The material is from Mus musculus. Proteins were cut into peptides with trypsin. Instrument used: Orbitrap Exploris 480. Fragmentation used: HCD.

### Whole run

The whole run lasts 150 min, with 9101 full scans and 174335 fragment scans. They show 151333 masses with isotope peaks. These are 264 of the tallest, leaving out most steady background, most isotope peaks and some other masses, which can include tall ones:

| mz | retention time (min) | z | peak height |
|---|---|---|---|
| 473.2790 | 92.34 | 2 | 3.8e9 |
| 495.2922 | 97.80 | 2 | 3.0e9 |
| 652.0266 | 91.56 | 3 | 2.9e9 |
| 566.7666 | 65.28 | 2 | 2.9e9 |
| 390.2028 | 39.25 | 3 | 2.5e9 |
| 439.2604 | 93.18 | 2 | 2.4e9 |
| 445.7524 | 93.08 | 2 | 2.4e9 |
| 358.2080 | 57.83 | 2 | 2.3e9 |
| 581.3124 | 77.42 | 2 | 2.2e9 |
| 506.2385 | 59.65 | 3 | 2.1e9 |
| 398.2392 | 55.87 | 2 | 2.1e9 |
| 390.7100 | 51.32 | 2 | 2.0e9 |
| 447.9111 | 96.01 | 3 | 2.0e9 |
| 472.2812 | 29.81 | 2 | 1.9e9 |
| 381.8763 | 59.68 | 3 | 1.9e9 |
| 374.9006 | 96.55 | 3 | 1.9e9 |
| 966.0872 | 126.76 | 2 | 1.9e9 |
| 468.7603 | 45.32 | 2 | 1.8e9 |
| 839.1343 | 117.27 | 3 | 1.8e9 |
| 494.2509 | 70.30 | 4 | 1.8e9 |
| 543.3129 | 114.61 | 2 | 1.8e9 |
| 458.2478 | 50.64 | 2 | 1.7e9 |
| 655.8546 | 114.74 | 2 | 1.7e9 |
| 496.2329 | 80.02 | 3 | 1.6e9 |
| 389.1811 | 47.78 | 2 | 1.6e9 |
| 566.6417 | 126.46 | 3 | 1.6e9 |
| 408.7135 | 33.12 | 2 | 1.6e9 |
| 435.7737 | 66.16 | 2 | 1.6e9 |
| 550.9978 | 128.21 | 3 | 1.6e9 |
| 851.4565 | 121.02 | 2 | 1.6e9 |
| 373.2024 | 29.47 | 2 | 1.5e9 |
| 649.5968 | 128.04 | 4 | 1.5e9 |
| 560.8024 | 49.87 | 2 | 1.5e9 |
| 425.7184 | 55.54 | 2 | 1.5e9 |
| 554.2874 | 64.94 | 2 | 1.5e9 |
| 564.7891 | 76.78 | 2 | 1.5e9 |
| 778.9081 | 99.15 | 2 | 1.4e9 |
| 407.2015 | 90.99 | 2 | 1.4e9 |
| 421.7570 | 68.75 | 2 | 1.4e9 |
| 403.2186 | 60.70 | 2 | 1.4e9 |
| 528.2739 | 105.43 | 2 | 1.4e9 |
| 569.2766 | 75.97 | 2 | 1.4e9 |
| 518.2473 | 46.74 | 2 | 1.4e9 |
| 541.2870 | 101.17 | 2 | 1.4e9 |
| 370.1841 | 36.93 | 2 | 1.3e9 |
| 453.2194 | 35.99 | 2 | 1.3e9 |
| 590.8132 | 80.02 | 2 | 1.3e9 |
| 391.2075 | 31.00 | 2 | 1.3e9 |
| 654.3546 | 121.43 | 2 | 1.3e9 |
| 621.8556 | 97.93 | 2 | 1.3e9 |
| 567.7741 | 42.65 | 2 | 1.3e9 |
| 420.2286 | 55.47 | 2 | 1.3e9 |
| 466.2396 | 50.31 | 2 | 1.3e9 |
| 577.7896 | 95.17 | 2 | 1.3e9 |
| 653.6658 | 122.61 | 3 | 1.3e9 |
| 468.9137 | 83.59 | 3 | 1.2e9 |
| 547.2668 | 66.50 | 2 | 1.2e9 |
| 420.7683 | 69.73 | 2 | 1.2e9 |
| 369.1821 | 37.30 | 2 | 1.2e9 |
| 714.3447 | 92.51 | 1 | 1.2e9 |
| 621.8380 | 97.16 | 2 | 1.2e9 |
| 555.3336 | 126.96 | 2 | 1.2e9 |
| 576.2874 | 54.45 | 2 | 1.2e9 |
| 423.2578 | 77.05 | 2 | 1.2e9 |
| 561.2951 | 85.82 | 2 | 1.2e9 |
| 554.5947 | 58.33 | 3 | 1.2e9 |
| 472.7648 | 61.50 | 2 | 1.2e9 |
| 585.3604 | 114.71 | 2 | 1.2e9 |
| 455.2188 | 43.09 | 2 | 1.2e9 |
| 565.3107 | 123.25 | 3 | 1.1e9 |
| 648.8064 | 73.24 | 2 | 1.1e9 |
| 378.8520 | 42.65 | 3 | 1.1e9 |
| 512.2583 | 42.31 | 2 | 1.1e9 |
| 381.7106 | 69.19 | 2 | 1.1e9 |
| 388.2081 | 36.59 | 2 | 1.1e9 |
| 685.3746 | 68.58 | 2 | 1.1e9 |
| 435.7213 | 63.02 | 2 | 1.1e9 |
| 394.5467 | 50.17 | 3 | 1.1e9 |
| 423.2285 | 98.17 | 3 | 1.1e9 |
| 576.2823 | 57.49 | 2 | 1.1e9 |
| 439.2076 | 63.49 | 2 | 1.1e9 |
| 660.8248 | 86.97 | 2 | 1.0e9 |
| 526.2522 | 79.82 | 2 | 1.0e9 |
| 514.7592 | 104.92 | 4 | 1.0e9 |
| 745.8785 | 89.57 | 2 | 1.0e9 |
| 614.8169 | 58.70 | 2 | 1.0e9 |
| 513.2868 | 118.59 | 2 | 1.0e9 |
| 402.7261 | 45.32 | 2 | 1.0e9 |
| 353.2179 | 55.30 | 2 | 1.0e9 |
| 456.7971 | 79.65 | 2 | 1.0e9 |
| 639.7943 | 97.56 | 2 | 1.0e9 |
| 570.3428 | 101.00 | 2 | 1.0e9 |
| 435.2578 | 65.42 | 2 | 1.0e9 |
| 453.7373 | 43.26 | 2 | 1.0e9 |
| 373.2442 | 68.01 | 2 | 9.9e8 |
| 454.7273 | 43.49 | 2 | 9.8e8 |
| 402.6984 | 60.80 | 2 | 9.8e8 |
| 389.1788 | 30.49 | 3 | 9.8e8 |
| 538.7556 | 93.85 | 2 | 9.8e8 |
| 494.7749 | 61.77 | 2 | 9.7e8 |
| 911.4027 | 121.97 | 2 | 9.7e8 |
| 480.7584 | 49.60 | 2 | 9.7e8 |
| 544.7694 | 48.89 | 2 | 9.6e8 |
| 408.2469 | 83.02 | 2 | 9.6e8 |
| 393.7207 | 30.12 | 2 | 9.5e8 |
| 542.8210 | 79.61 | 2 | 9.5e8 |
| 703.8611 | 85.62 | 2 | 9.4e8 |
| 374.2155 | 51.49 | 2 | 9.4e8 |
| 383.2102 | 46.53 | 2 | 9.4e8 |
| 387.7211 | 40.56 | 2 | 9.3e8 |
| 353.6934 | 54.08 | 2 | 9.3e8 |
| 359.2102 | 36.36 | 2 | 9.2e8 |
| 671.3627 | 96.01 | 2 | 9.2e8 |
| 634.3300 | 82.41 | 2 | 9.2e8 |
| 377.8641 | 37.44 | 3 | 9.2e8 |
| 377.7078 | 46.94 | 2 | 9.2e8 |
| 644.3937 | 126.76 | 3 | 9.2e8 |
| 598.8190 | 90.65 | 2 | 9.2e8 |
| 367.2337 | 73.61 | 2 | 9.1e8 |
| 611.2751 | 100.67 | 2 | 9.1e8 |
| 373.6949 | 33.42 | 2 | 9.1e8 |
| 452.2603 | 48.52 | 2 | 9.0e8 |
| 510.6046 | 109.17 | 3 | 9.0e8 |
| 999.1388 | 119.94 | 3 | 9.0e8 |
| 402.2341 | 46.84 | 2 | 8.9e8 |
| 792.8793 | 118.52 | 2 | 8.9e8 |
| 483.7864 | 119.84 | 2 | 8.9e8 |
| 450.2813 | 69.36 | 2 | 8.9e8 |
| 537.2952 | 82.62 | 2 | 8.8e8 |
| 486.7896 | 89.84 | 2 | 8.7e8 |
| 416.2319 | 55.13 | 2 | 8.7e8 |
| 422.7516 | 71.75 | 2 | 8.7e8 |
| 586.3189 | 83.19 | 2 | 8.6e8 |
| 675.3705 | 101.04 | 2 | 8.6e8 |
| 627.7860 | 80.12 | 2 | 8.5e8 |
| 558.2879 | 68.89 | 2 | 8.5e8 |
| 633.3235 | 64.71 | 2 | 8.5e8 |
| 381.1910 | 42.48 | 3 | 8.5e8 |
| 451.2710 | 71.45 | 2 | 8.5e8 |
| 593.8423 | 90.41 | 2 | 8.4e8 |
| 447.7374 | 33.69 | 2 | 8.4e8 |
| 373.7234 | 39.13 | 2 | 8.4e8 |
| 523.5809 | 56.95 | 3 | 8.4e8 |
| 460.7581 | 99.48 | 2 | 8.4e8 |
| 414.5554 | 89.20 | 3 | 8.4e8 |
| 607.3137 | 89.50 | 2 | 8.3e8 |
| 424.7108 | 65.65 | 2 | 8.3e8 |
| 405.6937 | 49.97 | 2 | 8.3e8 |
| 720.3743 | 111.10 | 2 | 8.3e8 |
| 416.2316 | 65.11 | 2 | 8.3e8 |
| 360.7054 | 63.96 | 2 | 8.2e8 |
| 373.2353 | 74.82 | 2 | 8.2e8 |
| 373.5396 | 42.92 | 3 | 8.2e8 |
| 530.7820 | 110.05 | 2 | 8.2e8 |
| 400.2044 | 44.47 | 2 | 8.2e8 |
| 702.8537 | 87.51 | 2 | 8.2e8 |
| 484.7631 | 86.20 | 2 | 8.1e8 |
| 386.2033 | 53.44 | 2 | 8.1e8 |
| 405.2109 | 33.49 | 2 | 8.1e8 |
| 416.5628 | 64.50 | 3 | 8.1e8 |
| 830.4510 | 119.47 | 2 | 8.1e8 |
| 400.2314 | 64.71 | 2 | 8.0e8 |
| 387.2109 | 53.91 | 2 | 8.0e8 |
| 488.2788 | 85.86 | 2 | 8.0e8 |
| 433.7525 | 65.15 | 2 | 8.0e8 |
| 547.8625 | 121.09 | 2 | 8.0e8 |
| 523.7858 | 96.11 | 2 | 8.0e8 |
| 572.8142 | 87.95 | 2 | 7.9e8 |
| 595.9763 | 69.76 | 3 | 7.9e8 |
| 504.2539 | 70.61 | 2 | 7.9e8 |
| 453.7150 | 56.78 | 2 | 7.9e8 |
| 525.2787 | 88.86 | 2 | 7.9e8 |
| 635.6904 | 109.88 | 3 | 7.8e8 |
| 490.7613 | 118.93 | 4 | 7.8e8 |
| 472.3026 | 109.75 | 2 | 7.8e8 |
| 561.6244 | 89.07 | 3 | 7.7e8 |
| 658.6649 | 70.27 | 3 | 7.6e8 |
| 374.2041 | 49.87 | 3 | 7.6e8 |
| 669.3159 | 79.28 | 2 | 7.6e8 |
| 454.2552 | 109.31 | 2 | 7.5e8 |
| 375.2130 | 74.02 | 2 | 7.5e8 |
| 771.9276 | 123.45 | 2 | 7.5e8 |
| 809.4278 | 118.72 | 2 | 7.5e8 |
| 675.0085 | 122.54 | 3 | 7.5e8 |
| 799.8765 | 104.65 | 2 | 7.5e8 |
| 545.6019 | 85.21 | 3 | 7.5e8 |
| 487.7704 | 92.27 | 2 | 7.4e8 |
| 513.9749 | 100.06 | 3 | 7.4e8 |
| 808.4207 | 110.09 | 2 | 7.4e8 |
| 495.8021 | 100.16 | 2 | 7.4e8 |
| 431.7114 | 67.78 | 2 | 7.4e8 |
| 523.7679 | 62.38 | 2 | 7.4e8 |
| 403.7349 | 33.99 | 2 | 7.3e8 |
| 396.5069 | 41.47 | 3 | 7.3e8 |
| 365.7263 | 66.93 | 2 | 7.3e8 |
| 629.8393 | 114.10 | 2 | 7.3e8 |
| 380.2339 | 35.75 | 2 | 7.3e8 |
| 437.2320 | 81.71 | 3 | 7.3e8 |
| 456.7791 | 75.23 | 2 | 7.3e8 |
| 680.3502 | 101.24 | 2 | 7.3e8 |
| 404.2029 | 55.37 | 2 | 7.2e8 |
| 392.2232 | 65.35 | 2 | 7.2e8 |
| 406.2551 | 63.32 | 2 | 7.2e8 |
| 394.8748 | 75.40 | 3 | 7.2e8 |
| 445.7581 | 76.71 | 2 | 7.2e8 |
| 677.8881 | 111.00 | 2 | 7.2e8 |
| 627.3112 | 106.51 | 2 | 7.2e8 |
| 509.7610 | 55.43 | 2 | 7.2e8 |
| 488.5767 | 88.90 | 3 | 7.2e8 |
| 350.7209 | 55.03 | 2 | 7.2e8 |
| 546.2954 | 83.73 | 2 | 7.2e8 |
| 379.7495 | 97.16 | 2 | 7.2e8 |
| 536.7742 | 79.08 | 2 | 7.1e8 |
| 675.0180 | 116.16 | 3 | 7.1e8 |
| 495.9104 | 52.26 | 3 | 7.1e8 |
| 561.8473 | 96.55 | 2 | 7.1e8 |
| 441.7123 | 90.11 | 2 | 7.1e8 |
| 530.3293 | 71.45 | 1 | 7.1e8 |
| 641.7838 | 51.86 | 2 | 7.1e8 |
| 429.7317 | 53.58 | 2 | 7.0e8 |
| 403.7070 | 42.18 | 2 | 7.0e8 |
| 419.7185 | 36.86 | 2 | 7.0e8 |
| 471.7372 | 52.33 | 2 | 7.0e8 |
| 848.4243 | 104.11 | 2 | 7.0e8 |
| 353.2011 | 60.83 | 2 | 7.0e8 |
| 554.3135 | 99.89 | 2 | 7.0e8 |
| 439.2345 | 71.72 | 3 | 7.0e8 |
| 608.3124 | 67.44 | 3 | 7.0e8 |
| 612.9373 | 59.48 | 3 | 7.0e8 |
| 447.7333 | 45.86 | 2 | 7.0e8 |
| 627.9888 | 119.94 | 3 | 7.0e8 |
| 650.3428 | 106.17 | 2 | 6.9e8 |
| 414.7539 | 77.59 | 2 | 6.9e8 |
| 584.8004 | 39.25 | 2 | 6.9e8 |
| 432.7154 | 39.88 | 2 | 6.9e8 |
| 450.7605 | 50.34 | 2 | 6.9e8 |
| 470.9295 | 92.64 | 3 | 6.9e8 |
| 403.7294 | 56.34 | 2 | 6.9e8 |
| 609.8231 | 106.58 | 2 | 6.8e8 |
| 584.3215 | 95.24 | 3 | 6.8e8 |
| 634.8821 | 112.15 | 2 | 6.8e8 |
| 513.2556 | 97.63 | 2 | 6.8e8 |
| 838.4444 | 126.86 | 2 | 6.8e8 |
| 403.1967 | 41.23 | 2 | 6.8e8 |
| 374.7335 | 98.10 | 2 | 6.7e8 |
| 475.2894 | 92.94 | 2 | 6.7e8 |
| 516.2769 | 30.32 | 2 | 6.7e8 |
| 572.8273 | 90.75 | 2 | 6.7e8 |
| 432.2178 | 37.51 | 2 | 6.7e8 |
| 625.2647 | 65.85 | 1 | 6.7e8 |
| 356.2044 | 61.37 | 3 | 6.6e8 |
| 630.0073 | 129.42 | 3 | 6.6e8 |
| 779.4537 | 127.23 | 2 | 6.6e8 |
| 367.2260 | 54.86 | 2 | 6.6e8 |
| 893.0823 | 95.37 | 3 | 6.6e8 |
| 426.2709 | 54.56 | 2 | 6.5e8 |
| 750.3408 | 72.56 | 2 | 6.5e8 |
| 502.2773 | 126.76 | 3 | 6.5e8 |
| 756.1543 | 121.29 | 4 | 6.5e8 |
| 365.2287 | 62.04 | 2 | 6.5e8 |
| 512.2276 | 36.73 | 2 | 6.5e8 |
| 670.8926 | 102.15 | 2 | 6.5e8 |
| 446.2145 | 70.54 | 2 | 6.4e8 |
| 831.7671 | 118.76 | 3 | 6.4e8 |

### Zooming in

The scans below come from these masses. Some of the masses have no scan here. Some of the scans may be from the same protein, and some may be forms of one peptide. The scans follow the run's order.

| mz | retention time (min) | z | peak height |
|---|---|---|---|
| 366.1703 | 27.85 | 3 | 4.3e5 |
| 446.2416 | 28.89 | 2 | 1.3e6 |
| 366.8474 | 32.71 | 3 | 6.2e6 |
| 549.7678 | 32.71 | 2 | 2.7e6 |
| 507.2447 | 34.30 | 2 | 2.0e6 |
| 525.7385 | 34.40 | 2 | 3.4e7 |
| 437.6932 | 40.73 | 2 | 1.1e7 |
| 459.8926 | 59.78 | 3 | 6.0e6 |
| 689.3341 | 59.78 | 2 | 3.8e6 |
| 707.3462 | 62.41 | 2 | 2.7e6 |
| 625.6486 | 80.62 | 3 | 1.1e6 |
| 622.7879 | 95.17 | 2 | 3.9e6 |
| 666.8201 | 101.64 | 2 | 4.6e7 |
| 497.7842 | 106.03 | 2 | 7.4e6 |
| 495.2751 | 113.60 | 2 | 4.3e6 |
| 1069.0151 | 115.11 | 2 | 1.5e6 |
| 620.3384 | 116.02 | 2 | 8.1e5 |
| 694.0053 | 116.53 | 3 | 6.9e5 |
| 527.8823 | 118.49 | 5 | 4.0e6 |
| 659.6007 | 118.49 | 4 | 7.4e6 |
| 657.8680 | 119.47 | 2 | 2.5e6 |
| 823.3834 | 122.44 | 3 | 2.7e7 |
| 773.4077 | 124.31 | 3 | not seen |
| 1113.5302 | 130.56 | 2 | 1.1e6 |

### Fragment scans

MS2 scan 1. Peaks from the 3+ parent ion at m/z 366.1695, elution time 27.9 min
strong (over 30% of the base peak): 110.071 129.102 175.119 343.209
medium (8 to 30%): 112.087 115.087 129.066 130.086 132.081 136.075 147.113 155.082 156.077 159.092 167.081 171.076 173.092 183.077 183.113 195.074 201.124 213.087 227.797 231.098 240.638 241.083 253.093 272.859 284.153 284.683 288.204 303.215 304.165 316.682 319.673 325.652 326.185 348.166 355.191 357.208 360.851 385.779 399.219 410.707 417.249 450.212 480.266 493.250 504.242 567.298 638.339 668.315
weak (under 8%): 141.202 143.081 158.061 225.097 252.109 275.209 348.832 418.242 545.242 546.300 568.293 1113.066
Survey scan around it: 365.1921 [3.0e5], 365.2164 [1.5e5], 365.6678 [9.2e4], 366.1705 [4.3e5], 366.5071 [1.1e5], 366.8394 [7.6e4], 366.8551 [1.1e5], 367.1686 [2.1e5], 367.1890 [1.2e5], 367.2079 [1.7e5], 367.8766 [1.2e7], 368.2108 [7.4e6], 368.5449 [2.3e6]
Putative IDs:
1. EEEAASHPAR	0.90
Fragment assignments: y3 = 343.21, imm(H) = 110.07, y1 = 175.12, y6^2+ = 319.67, y7^2+ = 355.19, b2-H2O = 241.08, y4^2+ = 240.64, y8-H2O^2+ = 410.71, y5 = 567.30, y4 = 480.27, y6 = 638.34, a2 = 231.10, internal-AA-CO = 115.09, y3-NH3 = 326.19, y5^2+ = 284.15, imm(R-NH3) = 112.09, internal-SH = 225.10, internal-AA = 143.08

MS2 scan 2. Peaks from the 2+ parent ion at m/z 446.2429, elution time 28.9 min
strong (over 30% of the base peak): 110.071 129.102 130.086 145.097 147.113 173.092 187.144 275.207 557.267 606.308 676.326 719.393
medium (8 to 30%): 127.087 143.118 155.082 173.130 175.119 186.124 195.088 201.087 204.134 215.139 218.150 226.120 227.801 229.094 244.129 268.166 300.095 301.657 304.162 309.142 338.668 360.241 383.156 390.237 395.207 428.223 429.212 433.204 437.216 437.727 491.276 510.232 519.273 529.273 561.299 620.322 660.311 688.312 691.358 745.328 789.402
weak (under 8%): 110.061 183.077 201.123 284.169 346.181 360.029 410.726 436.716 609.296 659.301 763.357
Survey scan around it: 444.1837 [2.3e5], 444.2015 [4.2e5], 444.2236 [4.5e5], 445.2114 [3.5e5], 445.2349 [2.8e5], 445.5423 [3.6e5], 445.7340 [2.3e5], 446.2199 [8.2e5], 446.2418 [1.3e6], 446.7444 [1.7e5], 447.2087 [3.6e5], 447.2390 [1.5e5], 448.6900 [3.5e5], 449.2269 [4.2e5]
Putative IDs:
1. ATLSEDKK	0.99
Fragment assignments: y1-H2O = 129.10, y5 = 606.31, y6 = 719.39, b2 = 173.09, y1 = 147.11, a2 = 145.10, y2 = 275.21, y1-NH3 = 130.09, b2-H2O = 155.08, precursor-NH3^2+ = 437.73, b3-H2O = 268.17, y4 = 519.27, y3 = 390.24, y7^2+ = 410.73

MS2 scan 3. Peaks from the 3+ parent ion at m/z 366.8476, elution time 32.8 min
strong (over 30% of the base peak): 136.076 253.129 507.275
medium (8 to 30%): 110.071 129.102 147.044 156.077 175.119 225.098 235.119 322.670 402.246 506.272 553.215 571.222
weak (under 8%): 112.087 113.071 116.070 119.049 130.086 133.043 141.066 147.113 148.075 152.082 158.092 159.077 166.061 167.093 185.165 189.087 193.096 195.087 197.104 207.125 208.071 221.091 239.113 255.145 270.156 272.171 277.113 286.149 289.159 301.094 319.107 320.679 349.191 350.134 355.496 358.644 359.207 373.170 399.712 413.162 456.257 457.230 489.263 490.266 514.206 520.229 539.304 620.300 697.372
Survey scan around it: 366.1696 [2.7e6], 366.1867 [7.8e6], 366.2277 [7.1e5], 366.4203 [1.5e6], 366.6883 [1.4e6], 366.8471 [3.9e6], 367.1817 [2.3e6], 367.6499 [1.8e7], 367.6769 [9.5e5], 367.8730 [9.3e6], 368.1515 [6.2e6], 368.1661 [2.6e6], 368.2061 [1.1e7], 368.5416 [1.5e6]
Putative IDs:
1. NADTGTHLNR	0.99
Fragment assignments: imm(H) = 110.07, y1 = 175.12, y3 = 402.25, y4^2+ = 270.16, y6^2+ = 349.19, a2 = 158.09, y4 = 539.30, y7^2+ = 399.71, y2 = 289.16, y6 = 697.37, imm(R-NH3) = 112.09, y5^2+ = 320.68, y8^2+ = 457.23

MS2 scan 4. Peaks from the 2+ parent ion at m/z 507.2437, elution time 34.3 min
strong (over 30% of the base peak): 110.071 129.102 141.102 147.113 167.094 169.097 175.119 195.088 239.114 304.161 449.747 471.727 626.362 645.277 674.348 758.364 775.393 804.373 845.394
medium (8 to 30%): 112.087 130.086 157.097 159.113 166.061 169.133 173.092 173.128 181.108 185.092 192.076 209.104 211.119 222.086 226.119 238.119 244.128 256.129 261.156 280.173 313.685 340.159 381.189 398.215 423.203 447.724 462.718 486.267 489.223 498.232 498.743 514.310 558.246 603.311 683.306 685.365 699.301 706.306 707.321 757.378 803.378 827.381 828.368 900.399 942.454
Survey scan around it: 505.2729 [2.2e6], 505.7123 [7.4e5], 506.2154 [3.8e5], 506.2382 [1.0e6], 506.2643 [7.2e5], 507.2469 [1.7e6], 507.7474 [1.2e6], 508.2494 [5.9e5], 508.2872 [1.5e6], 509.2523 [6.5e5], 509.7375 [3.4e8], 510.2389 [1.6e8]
Putative IDs:
1. APSLSC[Carbamidomethyl]HNK	0.99
Fragment assignments: y7 = 845.39, y8^2+ = 471.73, a2 = 141.10, imm(H) = 110.07, y5 = 645.28, y1-H2O = 129.10, y6 = 758.36, b2 = 169.10, y1 = 147.11, y3 = 398.22, y1-NH3 = 130.09, y2 = 261.16, y4 = 558.25, b3 = 256.13, b3-H2O = 238.12, y8-H2O^2+ = 462.72, y7-NH3 = 828.37, y7-H2O = 827.38, y2-NH3 = 244.13, y3-NH3 = 381.19, y7^2+ = 423.20, y8 = 942.45
Further peaks fit a co-eluting peptide: THTAAIDER (2+, m/z 507.25): y1 = 175.12, b2 = 239.11, y2 = 304.16, b3 = 340.16, y5 = 603.31, y6 = 674.35, y7 = 775.39

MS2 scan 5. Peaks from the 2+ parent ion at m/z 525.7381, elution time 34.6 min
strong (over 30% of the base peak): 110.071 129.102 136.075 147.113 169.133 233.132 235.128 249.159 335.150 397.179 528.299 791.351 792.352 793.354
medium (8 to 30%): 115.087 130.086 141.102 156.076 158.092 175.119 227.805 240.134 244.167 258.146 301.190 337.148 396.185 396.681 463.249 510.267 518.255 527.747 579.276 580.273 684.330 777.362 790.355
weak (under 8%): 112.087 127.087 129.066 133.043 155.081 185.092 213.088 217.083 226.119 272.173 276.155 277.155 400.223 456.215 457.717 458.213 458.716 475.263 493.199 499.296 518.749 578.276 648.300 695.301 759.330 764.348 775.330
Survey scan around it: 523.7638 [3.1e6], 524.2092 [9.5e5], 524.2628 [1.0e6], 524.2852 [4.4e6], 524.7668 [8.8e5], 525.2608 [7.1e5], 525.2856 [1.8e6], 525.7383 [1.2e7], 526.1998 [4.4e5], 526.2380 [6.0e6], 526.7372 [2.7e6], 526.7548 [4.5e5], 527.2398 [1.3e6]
Putative IDs: unidentified

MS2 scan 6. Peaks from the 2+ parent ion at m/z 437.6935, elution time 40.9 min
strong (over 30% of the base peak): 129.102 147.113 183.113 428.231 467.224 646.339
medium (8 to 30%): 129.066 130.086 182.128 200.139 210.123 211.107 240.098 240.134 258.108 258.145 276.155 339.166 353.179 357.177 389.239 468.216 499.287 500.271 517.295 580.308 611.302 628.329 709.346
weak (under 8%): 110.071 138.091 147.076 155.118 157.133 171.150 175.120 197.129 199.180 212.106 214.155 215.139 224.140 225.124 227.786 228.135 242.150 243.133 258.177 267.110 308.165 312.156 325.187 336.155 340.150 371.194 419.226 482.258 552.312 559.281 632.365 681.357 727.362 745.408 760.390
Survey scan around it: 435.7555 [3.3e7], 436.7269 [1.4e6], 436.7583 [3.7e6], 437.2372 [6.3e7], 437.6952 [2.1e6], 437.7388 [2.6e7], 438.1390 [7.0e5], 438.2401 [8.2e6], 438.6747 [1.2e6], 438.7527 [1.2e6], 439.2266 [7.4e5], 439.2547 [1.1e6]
Putative IDs: none found
Some peaks fit a peptide that may have been co-isolated: QVEQLEK (2+, m/z 437.24): y1 = 147.11, b2 = 228.14, y2 = 276.16, b3 = 357.18, y3 = 389.24, y4 = 517.30, y5 = 646.34, b6 = 727.36, y6 = 745.41

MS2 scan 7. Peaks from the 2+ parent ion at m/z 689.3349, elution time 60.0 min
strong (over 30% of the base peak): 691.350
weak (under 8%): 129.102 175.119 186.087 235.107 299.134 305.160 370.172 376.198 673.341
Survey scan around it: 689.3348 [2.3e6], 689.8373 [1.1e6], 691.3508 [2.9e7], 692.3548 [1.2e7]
Putative IDs:
1. DFGGITNGKPEDK	0.60
Fragment assignments: y6 = 673.34, a2 = 235.11, y1-H2O = 129.10

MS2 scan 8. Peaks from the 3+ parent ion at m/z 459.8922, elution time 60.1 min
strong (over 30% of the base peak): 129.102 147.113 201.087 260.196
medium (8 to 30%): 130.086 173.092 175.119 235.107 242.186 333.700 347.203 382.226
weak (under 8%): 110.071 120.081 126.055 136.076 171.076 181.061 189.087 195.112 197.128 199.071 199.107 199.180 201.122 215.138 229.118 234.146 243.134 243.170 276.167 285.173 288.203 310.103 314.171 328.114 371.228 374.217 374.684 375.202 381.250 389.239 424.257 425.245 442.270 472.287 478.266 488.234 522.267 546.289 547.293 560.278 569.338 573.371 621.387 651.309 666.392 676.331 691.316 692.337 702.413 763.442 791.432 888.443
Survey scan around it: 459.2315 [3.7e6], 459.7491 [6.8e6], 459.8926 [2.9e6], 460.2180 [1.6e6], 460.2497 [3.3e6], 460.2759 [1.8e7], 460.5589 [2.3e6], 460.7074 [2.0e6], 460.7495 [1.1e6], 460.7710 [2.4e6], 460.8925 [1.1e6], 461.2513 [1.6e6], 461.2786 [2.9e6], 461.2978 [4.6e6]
Putative IDs:
1. DFGGITNGKPEDK	0.90
Fragment assignments: y1 = 147.11, y1-H2O = 129.10, y1-NH3 = 130.09, a2 = 235.11, imm(F) = 120.08, y4 = 488.23, y8 = 888.44

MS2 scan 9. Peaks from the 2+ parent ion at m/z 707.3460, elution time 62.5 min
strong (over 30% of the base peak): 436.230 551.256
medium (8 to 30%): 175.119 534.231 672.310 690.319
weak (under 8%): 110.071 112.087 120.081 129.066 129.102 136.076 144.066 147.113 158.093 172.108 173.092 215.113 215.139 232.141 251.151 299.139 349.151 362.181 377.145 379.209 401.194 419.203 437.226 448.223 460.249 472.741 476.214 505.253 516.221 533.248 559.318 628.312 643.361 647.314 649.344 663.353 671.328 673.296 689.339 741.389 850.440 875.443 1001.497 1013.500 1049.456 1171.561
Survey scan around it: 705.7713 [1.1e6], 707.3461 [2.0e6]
Putative IDs:
1. ELDDTVSLEHQK	0.90
Fragment assignments: y1-H2O = 129.10, imm(H) = 110.07, a2 = 215.14, y6 = 741.39, b6 = 673.30, y1 = 147.11, y10 = 1171.56

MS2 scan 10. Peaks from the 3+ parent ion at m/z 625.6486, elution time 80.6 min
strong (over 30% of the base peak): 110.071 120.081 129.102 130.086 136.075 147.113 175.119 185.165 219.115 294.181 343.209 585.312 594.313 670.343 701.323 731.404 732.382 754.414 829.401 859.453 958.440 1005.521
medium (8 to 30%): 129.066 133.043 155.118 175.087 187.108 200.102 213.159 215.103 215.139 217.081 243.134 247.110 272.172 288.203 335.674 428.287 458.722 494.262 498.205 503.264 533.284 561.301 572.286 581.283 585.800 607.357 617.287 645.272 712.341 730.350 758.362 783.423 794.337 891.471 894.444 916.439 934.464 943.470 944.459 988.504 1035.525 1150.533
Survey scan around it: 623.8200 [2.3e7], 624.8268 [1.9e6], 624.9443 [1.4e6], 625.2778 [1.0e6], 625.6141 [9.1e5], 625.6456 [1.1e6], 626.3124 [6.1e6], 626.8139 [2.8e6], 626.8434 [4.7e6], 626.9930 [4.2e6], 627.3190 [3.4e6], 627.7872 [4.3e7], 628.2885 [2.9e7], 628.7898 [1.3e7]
Putative IDs:
1. HTGYLEVSEQSQELVR	0.90
Fragment assignments: imm(H) = 110.07, imm(Y) = 136.08, y1 = 175.12, b6 = 701.32, y6 = 731.40, y7 = 859.45, y8 = 988.50, b5 = 572.29
Further peaks fit a co-eluting peptide: M[Oxidation]VNHFIAEFK (2+, m/z 626.31): y1 = 147.11, b2 = 247.11, y2 = 294.18, y4 = 494.26, y6 = 754.41, b6 = 758.36, b7 = 829.40, y7 = 891.47, b8 = 958.44

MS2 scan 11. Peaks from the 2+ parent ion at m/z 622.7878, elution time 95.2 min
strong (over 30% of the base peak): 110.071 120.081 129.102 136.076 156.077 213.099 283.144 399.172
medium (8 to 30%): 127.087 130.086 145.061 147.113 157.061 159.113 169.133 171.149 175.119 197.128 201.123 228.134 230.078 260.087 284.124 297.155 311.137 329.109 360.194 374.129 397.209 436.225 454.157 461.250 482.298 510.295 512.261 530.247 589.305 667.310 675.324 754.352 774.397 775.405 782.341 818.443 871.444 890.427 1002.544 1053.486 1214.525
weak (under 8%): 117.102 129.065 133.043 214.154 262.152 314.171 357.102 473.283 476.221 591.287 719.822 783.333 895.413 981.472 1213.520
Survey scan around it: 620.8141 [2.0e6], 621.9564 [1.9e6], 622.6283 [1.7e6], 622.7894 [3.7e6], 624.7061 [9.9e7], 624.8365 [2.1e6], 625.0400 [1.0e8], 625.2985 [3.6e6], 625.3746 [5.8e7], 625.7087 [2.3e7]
Putative IDs:
1. SGDNPVYIWGH	0.99
Fragment assignments: imm(Y) = 136.08, imm(H) = 110.07, y1 = 156.08, y3 = 399.17, y2 = 213.10, y5 = 675.32, y7 = 871.44, internal-PVY = 360.19, b3 = 260.09, y4 = 512.26, b2 = 145.06, b5-NH3 = 454.16, y7^2+ = 436.23, y6 = 774.40, b4 = 374.13, b4-NH3 = 357.10

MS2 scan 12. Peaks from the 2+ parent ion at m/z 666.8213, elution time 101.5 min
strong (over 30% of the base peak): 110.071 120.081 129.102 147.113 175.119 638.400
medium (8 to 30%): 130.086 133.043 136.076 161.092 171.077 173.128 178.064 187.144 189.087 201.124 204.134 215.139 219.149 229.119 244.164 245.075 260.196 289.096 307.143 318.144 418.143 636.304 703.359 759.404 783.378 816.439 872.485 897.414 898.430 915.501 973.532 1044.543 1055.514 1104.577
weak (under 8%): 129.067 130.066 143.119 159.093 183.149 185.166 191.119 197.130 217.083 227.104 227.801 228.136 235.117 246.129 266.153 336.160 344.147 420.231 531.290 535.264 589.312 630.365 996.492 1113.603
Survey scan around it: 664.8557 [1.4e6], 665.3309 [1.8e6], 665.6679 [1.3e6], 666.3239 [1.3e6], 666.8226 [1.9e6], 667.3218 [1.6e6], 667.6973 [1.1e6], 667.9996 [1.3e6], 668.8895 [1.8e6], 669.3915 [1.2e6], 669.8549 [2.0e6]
Putative IDs:
1. C[Carbamidomethyl]QEVINWLDR	0.95
Fragment assignments: y1 = 175.12, y6 = 816.44, y8 = 1044.54, a1 = 133.04, y7 = 915.50, y5 = 703.36, b3 = 418.14, b2 = 289.10, imm(W) = 159.09, y4 = 589.31

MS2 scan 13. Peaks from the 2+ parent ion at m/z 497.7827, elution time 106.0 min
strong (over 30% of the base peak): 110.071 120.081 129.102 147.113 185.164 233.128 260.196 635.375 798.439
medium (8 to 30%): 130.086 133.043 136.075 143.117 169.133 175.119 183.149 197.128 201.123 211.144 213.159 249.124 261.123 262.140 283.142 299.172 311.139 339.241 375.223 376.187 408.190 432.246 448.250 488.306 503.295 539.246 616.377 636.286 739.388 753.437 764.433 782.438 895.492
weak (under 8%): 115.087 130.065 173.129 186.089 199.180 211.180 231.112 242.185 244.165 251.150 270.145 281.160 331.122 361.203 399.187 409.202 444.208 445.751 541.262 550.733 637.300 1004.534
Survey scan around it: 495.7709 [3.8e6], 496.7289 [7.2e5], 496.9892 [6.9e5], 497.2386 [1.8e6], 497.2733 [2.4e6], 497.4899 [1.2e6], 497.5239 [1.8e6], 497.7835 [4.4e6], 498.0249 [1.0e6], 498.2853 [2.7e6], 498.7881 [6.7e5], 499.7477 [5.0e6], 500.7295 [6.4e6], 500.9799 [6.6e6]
Putative IDs:
1. VPYFIDLK	0.99
Fragment assignments: y1-H2O = 129.10, y2 = 260.20, y6 = 798.44, imm(F) = 120.08, y1 = 147.11, y5 = 635.38, imm(Y) = 136.08, y1-NH3 = 130.09, internal-PYF = 408.19, y7^2+ = 448.25, y7 = 895.49, a2 = 169.13, internal-FID = 376.19, b2 = 197.13, y3 = 375.22, internal-YFID = 539.25, y4 = 488.31, y2-H2O = 242.19

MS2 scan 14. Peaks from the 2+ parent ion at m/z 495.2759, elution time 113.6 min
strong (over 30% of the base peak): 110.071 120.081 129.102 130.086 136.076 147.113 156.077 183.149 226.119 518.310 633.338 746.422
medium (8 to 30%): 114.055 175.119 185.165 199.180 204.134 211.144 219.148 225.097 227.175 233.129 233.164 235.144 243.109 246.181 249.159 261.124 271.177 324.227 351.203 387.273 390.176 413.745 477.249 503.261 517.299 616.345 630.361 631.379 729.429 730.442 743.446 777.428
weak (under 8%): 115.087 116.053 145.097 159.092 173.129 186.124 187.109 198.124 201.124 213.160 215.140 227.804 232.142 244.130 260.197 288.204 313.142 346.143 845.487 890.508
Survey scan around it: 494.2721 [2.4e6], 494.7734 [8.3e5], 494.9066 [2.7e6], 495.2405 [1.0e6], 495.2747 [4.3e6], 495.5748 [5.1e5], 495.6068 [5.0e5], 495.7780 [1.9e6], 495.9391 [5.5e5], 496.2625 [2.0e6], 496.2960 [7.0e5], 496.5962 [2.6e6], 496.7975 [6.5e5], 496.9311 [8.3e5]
Putative IDs:
1. GSVLDMVLR	0.99
Fragment assignments: y6 = 746.42, y5 = 633.34, y4 = 518.31, b3-H2O = 226.12, y1 = 175.12, y3 = 387.27, y2-NH3 = 271.18, b3 = 244.13, y7 = 845.49, internal-DMV = 346.14, y2 = 288.20

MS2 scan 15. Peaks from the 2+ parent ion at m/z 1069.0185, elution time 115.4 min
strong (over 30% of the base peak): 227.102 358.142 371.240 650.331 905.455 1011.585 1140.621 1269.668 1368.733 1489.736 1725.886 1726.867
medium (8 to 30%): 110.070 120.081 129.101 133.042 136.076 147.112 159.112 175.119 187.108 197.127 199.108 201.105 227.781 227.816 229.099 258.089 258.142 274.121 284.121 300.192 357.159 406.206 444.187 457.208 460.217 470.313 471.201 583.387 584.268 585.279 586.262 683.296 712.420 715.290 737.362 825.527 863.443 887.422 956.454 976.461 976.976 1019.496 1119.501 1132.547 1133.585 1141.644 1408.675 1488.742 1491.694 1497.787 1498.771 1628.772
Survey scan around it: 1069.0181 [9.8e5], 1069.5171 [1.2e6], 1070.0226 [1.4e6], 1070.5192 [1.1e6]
Putative IDs: unidentified

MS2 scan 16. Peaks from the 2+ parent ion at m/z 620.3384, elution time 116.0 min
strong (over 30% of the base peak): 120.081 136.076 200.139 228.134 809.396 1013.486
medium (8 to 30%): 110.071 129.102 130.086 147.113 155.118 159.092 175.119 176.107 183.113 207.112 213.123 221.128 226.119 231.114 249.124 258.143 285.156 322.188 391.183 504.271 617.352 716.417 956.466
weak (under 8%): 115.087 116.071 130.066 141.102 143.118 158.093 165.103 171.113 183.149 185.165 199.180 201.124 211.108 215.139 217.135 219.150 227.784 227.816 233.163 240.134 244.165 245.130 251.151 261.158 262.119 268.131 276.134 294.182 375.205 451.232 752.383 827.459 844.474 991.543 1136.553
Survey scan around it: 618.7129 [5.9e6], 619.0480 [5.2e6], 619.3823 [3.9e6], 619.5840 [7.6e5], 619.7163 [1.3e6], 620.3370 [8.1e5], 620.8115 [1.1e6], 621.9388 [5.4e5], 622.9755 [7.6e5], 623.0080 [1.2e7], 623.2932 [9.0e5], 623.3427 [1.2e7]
Putative IDs:
1. FTFQVLIDEK	0.90
Fragment assignments: imm(F) = 120.08, y1-H2O = 129.10, a2 = 221.13, y1 = 147.11, y6 = 716.42, y3 = 391.18, y5 = 617.35, b2 = 249.12, y2-H2O = 258.14, y1-NH3 = 130.09, y4 = 504.27, b2-H2O = 231.11, internal-FQV = 375.21, y8 = 991.54, y7-NH3 = 827.46, y7 = 844.47

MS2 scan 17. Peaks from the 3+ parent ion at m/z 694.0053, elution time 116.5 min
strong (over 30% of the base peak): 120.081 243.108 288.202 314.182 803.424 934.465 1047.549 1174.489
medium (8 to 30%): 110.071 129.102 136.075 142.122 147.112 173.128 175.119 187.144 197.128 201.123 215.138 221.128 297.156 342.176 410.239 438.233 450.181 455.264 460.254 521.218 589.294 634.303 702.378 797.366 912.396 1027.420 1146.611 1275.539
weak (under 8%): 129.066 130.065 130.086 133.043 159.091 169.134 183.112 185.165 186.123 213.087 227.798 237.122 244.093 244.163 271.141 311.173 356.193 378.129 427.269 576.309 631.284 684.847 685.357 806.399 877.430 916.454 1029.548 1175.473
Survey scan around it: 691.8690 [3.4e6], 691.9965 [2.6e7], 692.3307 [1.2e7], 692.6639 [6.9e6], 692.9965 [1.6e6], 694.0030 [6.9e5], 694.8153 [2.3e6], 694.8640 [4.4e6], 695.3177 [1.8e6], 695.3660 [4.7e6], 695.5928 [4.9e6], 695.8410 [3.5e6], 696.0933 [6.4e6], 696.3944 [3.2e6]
Putative IDs: no peptide assigned
Some peaks fit a peptide that may have been co-isolated: AGNVLMTLEGDIR (2+, m/z 694.87): b2 = 129.07, y1 = 175.12, b3 = 243.11, y2 = 288.20, b4 = 342.18, b5 = 455.26, y4 = 460.25, y5 = 589.29, y6 = 702.38, y7 = 803.42, y8 = 934.47, y9 = 1047.55

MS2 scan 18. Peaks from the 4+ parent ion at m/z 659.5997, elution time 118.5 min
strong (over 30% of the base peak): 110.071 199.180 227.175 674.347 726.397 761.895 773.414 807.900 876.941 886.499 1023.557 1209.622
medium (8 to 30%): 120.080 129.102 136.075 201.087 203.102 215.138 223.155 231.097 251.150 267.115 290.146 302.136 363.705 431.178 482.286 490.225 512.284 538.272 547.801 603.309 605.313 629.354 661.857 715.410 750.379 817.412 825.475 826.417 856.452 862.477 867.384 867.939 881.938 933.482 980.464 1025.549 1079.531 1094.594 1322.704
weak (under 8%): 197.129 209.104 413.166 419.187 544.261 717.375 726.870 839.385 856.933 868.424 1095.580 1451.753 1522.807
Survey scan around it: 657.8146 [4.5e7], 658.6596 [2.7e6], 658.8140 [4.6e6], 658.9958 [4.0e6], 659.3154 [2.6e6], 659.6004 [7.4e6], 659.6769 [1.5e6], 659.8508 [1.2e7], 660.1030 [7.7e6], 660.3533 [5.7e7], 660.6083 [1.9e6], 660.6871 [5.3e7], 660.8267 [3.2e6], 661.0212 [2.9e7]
Putative IDs:
1. HISC[Carbamidomethyl]PLLILHAEDDPVVPFHLGR	0.90
Fragment assignments: y6 = 726.40, imm(H) = 110.07, b14^2+ = 807.90, b2 = 251.15, a2 = 223.16, y6^2+ = 363.71, imm(F) = 120.08, y7 = 825.48, y5 = 629.35, b13^2+ = 750.38, y4 = 482.29, y13 = 1451.75, y13-H2O^2+ = 717.38
Further peaks fit a co-eluting peptide: ILTEAEIDAHLVALAERD (3+, m/z 660.35): b2 = 227.18, y2 = 290.15, y3 = 419.19, y4 = 490.23, y5 = 603.31, y6 = 674.35, y7 = 773.41, y8 = 886.50, y9 = 1023.56, y10 = 1094.59, y11 = 1209.62, y12 = 1322.70

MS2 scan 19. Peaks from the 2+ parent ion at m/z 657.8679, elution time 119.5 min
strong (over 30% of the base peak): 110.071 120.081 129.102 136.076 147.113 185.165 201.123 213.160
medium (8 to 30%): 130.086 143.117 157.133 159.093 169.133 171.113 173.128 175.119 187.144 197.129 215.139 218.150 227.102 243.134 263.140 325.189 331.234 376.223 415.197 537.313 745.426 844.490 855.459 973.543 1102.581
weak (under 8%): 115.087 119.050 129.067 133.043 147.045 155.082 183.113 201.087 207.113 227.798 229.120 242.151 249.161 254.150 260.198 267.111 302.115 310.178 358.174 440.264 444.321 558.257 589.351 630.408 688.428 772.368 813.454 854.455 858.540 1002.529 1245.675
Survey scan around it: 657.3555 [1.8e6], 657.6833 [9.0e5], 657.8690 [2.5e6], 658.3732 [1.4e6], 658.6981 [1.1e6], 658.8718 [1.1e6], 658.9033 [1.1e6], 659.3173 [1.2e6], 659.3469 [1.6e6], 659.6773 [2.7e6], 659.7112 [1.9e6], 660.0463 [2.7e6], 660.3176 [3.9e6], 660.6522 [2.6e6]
Putative IDs:
1. VLEEVDWLIAK	0.99
Fragment assignments: a2 = 185.17, y1-H2O = 129.10, b2 = 213.16, y1 = 147.11, y2-NH3 = 201.12, y1-NH3 = 130.09, y9 = 1102.58, y6 = 745.43, y2 = 218.15, y8 = 973.54, y3 = 331.23, imm(W) = 159.09, y7 = 844.49, internal-DWL = 415.20, y5 = 630.41, y4 = 444.32

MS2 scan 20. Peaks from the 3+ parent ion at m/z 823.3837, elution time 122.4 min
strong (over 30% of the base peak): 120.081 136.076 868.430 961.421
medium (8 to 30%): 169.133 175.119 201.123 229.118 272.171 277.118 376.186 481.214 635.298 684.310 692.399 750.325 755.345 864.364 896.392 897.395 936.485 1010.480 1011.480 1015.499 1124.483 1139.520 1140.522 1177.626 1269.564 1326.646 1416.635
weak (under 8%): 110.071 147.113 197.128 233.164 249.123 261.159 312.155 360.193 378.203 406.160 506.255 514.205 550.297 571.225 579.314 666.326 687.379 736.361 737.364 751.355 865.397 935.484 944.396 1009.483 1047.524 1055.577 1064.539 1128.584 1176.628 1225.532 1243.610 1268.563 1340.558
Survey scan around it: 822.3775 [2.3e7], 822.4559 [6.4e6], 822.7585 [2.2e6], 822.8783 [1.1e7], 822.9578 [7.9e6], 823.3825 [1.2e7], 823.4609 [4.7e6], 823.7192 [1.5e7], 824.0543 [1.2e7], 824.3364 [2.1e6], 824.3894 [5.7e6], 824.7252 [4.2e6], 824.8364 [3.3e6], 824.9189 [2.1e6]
Putative IDs:
1. DNFHGLAIFLDTYPNDETTER	0.99
Fragment assignments: y8 = 961.42, imm(F) = 120.08, imm(Y) = 136.08, b8 = 868.43, b7 = 755.35, b9 = 1015.50, y8^2+ = 481.21, y1 = 175.12, y7 = 864.36, b6 = 684.31, y5 = 635.30, y9 = 1124.48, b12-H2O = 1326.65, y6 = 750.33, y4 = 506.26, y11 = 1340.56, b10 = 1128.58, b11 = 1243.61, internal-IF-CO = 233.16, y10 = 1225.53, y8-NH3 = 944.40, b5 = 571.23, internal-IF = 261.16, imm(H) = 110.07, b4 = 514.21
Further peaks fit a co-eluting peptide: VEFEELC[Carbamidomethyl]ADLFDR (2+, m/z 821.87): b2 = 229.12, b3 = 376.19, y4 = 550.30, y6 = 736.36, y7 = 896.39

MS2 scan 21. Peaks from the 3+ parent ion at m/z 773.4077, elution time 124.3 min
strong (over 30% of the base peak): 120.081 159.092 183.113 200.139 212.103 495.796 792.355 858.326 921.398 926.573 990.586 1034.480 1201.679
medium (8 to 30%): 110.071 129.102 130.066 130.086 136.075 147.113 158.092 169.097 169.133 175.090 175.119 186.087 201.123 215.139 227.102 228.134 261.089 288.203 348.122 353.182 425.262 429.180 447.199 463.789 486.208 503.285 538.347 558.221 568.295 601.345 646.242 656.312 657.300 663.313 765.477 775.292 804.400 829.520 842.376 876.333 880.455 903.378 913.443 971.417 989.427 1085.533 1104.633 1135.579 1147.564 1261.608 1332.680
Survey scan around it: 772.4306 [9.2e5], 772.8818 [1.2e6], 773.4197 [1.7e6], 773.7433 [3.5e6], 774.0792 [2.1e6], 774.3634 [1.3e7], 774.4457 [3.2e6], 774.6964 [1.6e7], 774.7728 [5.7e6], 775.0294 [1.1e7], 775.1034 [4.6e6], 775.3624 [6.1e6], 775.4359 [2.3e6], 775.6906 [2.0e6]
Putative IDs:
1. QVSMEVISGWPNPQNLLHIR	0.90
Fragment assignments: y10 = 1201.68, y8 = 990.59, imm(W) = 159.09, a2 = 200.14, y8^2+ = 495.80, y10^2+ = 601.35, b2 = 228.13, internal-SME = 348.12, y6 = 765.48, y3 = 425.26, imm(H) = 110.07, y1 = 175.12, y9 = 1104.63, y4 = 538.35, b6-H2O = 656.31, b5-NH3 = 558.22, b6-NH3 = 657.30, y1-NH3 = 158.09, b9-H2O = 913.44, b4-NH3 = 429.18, y2 = 288.20
Further peaks fit a co-eluting peptide: MAEDQAETIANLIEEC[Carbamidomethyl]GGLEK (3+, m/z 774.36): y1 = 147.11, y5 = 503.29, y6 = 663.31, b7 = 775.29, y7 = 792.36, y8 = 921.40, b9 = 989.43, y9 = 1034.48, y10 = 1147.56, y11 = 1261.61

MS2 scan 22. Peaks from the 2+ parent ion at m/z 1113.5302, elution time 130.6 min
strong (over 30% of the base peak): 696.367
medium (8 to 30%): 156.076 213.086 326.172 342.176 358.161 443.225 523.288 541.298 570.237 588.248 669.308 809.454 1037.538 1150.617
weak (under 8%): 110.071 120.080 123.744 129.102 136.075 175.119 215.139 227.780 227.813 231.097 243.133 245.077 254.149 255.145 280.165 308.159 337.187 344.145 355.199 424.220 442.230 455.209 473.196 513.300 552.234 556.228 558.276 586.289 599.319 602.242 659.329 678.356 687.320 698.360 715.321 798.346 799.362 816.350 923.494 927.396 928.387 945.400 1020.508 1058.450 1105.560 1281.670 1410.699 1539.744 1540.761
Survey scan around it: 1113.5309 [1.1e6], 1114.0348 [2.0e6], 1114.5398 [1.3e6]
Putative IDs:
1. ETIEDVEEMLNNLPGVTSVH	0.99
Fragment assignments: y7 = 696.37, y1 = 156.08, y4 = 443.23, y3 = 342.18, y10 = 1037.54, b5-H2O = 570.24, internal-IED = 358.16, y8 = 809.45, b3-H2O = 326.17, b6-H2O = 669.31, b2-H2O = 213.09, b5 = 588.25, internal-PGVTSV = 541.30, y11 = 1150.62, b8-H2O = 927.40, y9 = 923.49, imm(H) = 110.07, internal-PGVT = 355.20, b8 = 945.40, b7-H2O = 798.35, y2 = 255.15, internal-IE = 243.13, y6 = 599.32, b2 = 231.10, b6 = 687.32, y12 = 1281.67, y7-H2O = 678.36, y13 = 1410.70, y14 = 1539.74, internal-PGV = 254.15, internal-PGVTS = 442.23, b7 = 816.35, b4-H2O = 455.21, internal-ED = 245.08, internal-TI = 215.14, y10-NH3 = 1020.51, internal-EDV = 344.15

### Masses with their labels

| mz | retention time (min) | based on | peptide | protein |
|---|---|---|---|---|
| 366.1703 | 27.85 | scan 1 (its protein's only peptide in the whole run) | EEEAASHPAR | Crybg3 (rests on one peptide) |
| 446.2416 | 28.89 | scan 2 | ATLSEDKK | Acad9 |
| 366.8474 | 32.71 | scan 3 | NADTGTHLNR | Zc3h14 |
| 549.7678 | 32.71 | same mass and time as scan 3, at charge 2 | NADTGTHLNR | Zc3h14 |
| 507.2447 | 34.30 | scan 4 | APSLSC[Carbamidomethyl]HNK | Trmt10c |
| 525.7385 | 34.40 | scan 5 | not assigned | - |
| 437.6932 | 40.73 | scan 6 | not assigned | - |
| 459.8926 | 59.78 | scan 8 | DFGGITNGKPEDK | Acad9 |
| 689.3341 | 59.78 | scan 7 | DFGGITNGKPEDK (uncertain) | Acad9, if the peptide is right |
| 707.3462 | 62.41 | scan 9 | ELDDTVSLEHQK | Ncapd3 |
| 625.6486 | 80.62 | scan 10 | HTGYLEVSEQSQELVR | Trmt10c |
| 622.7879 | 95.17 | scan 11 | SGDNPVYIWGH | Abhd12 |
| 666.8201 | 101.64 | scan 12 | C[Carbamidomethyl]QEVINWLDR | Hspa2 |
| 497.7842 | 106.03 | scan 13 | VPYFIDLK | Abhd12 |
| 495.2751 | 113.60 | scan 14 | GSVLDMVLR | Fanci |
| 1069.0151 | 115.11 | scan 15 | not assigned | - |
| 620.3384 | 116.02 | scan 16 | FTFQVLIDEK | Eif2ak2 |
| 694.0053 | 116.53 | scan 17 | not assigned | - |
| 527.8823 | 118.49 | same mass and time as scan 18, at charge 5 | HISC[Carbamidomethyl]PLLILHAEDDPVVPFHLGR | Abhd12 |
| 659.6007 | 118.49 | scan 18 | HISC[Carbamidomethyl]PLLILHAEDDPVVPFHLGR | Abhd12 |
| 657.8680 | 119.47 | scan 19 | VLEEVDWLIAK | Fanci |
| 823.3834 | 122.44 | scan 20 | DNFHGLAIFLDTYPNDETTER | Lman2 |
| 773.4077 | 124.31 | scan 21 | QVSMEVISGWPNPQNLLHIR | Glmp |
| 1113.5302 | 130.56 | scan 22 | ETIEDVEEMLNNLPGVTSVH | Psmd13 |

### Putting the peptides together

- Scans 2 and 8: 2 peptides of Complex I assembly factor ACAD9, mitochondrial (Acad9, Q8JZN5). These scans cover residues 200-207 and 254-266 of its 625 residues. Scan 7 may belong here too.
- Scans 4 and 10: 2 peptides of tRNA methyltransferase 10 homolog C (Trmt10c, Q3UFY8). These scans cover residues 40-48 and 376-391 of its 414 residues.
- Scans 11, 13 and 18: 3 peptides of Lysophosphatidylserine lipase ABHD12 (Abhd12, Q99LR1). These scans cover residues 108-115, 235-245 and 320-342 of its 398 residues.
- Scans 14 and 19: 2 peptides of Fanconi anemia group I protein homolog (Fanci, Q8K368). These scans cover residues 1091-1101 and 1290-1298 of its 1330 residues.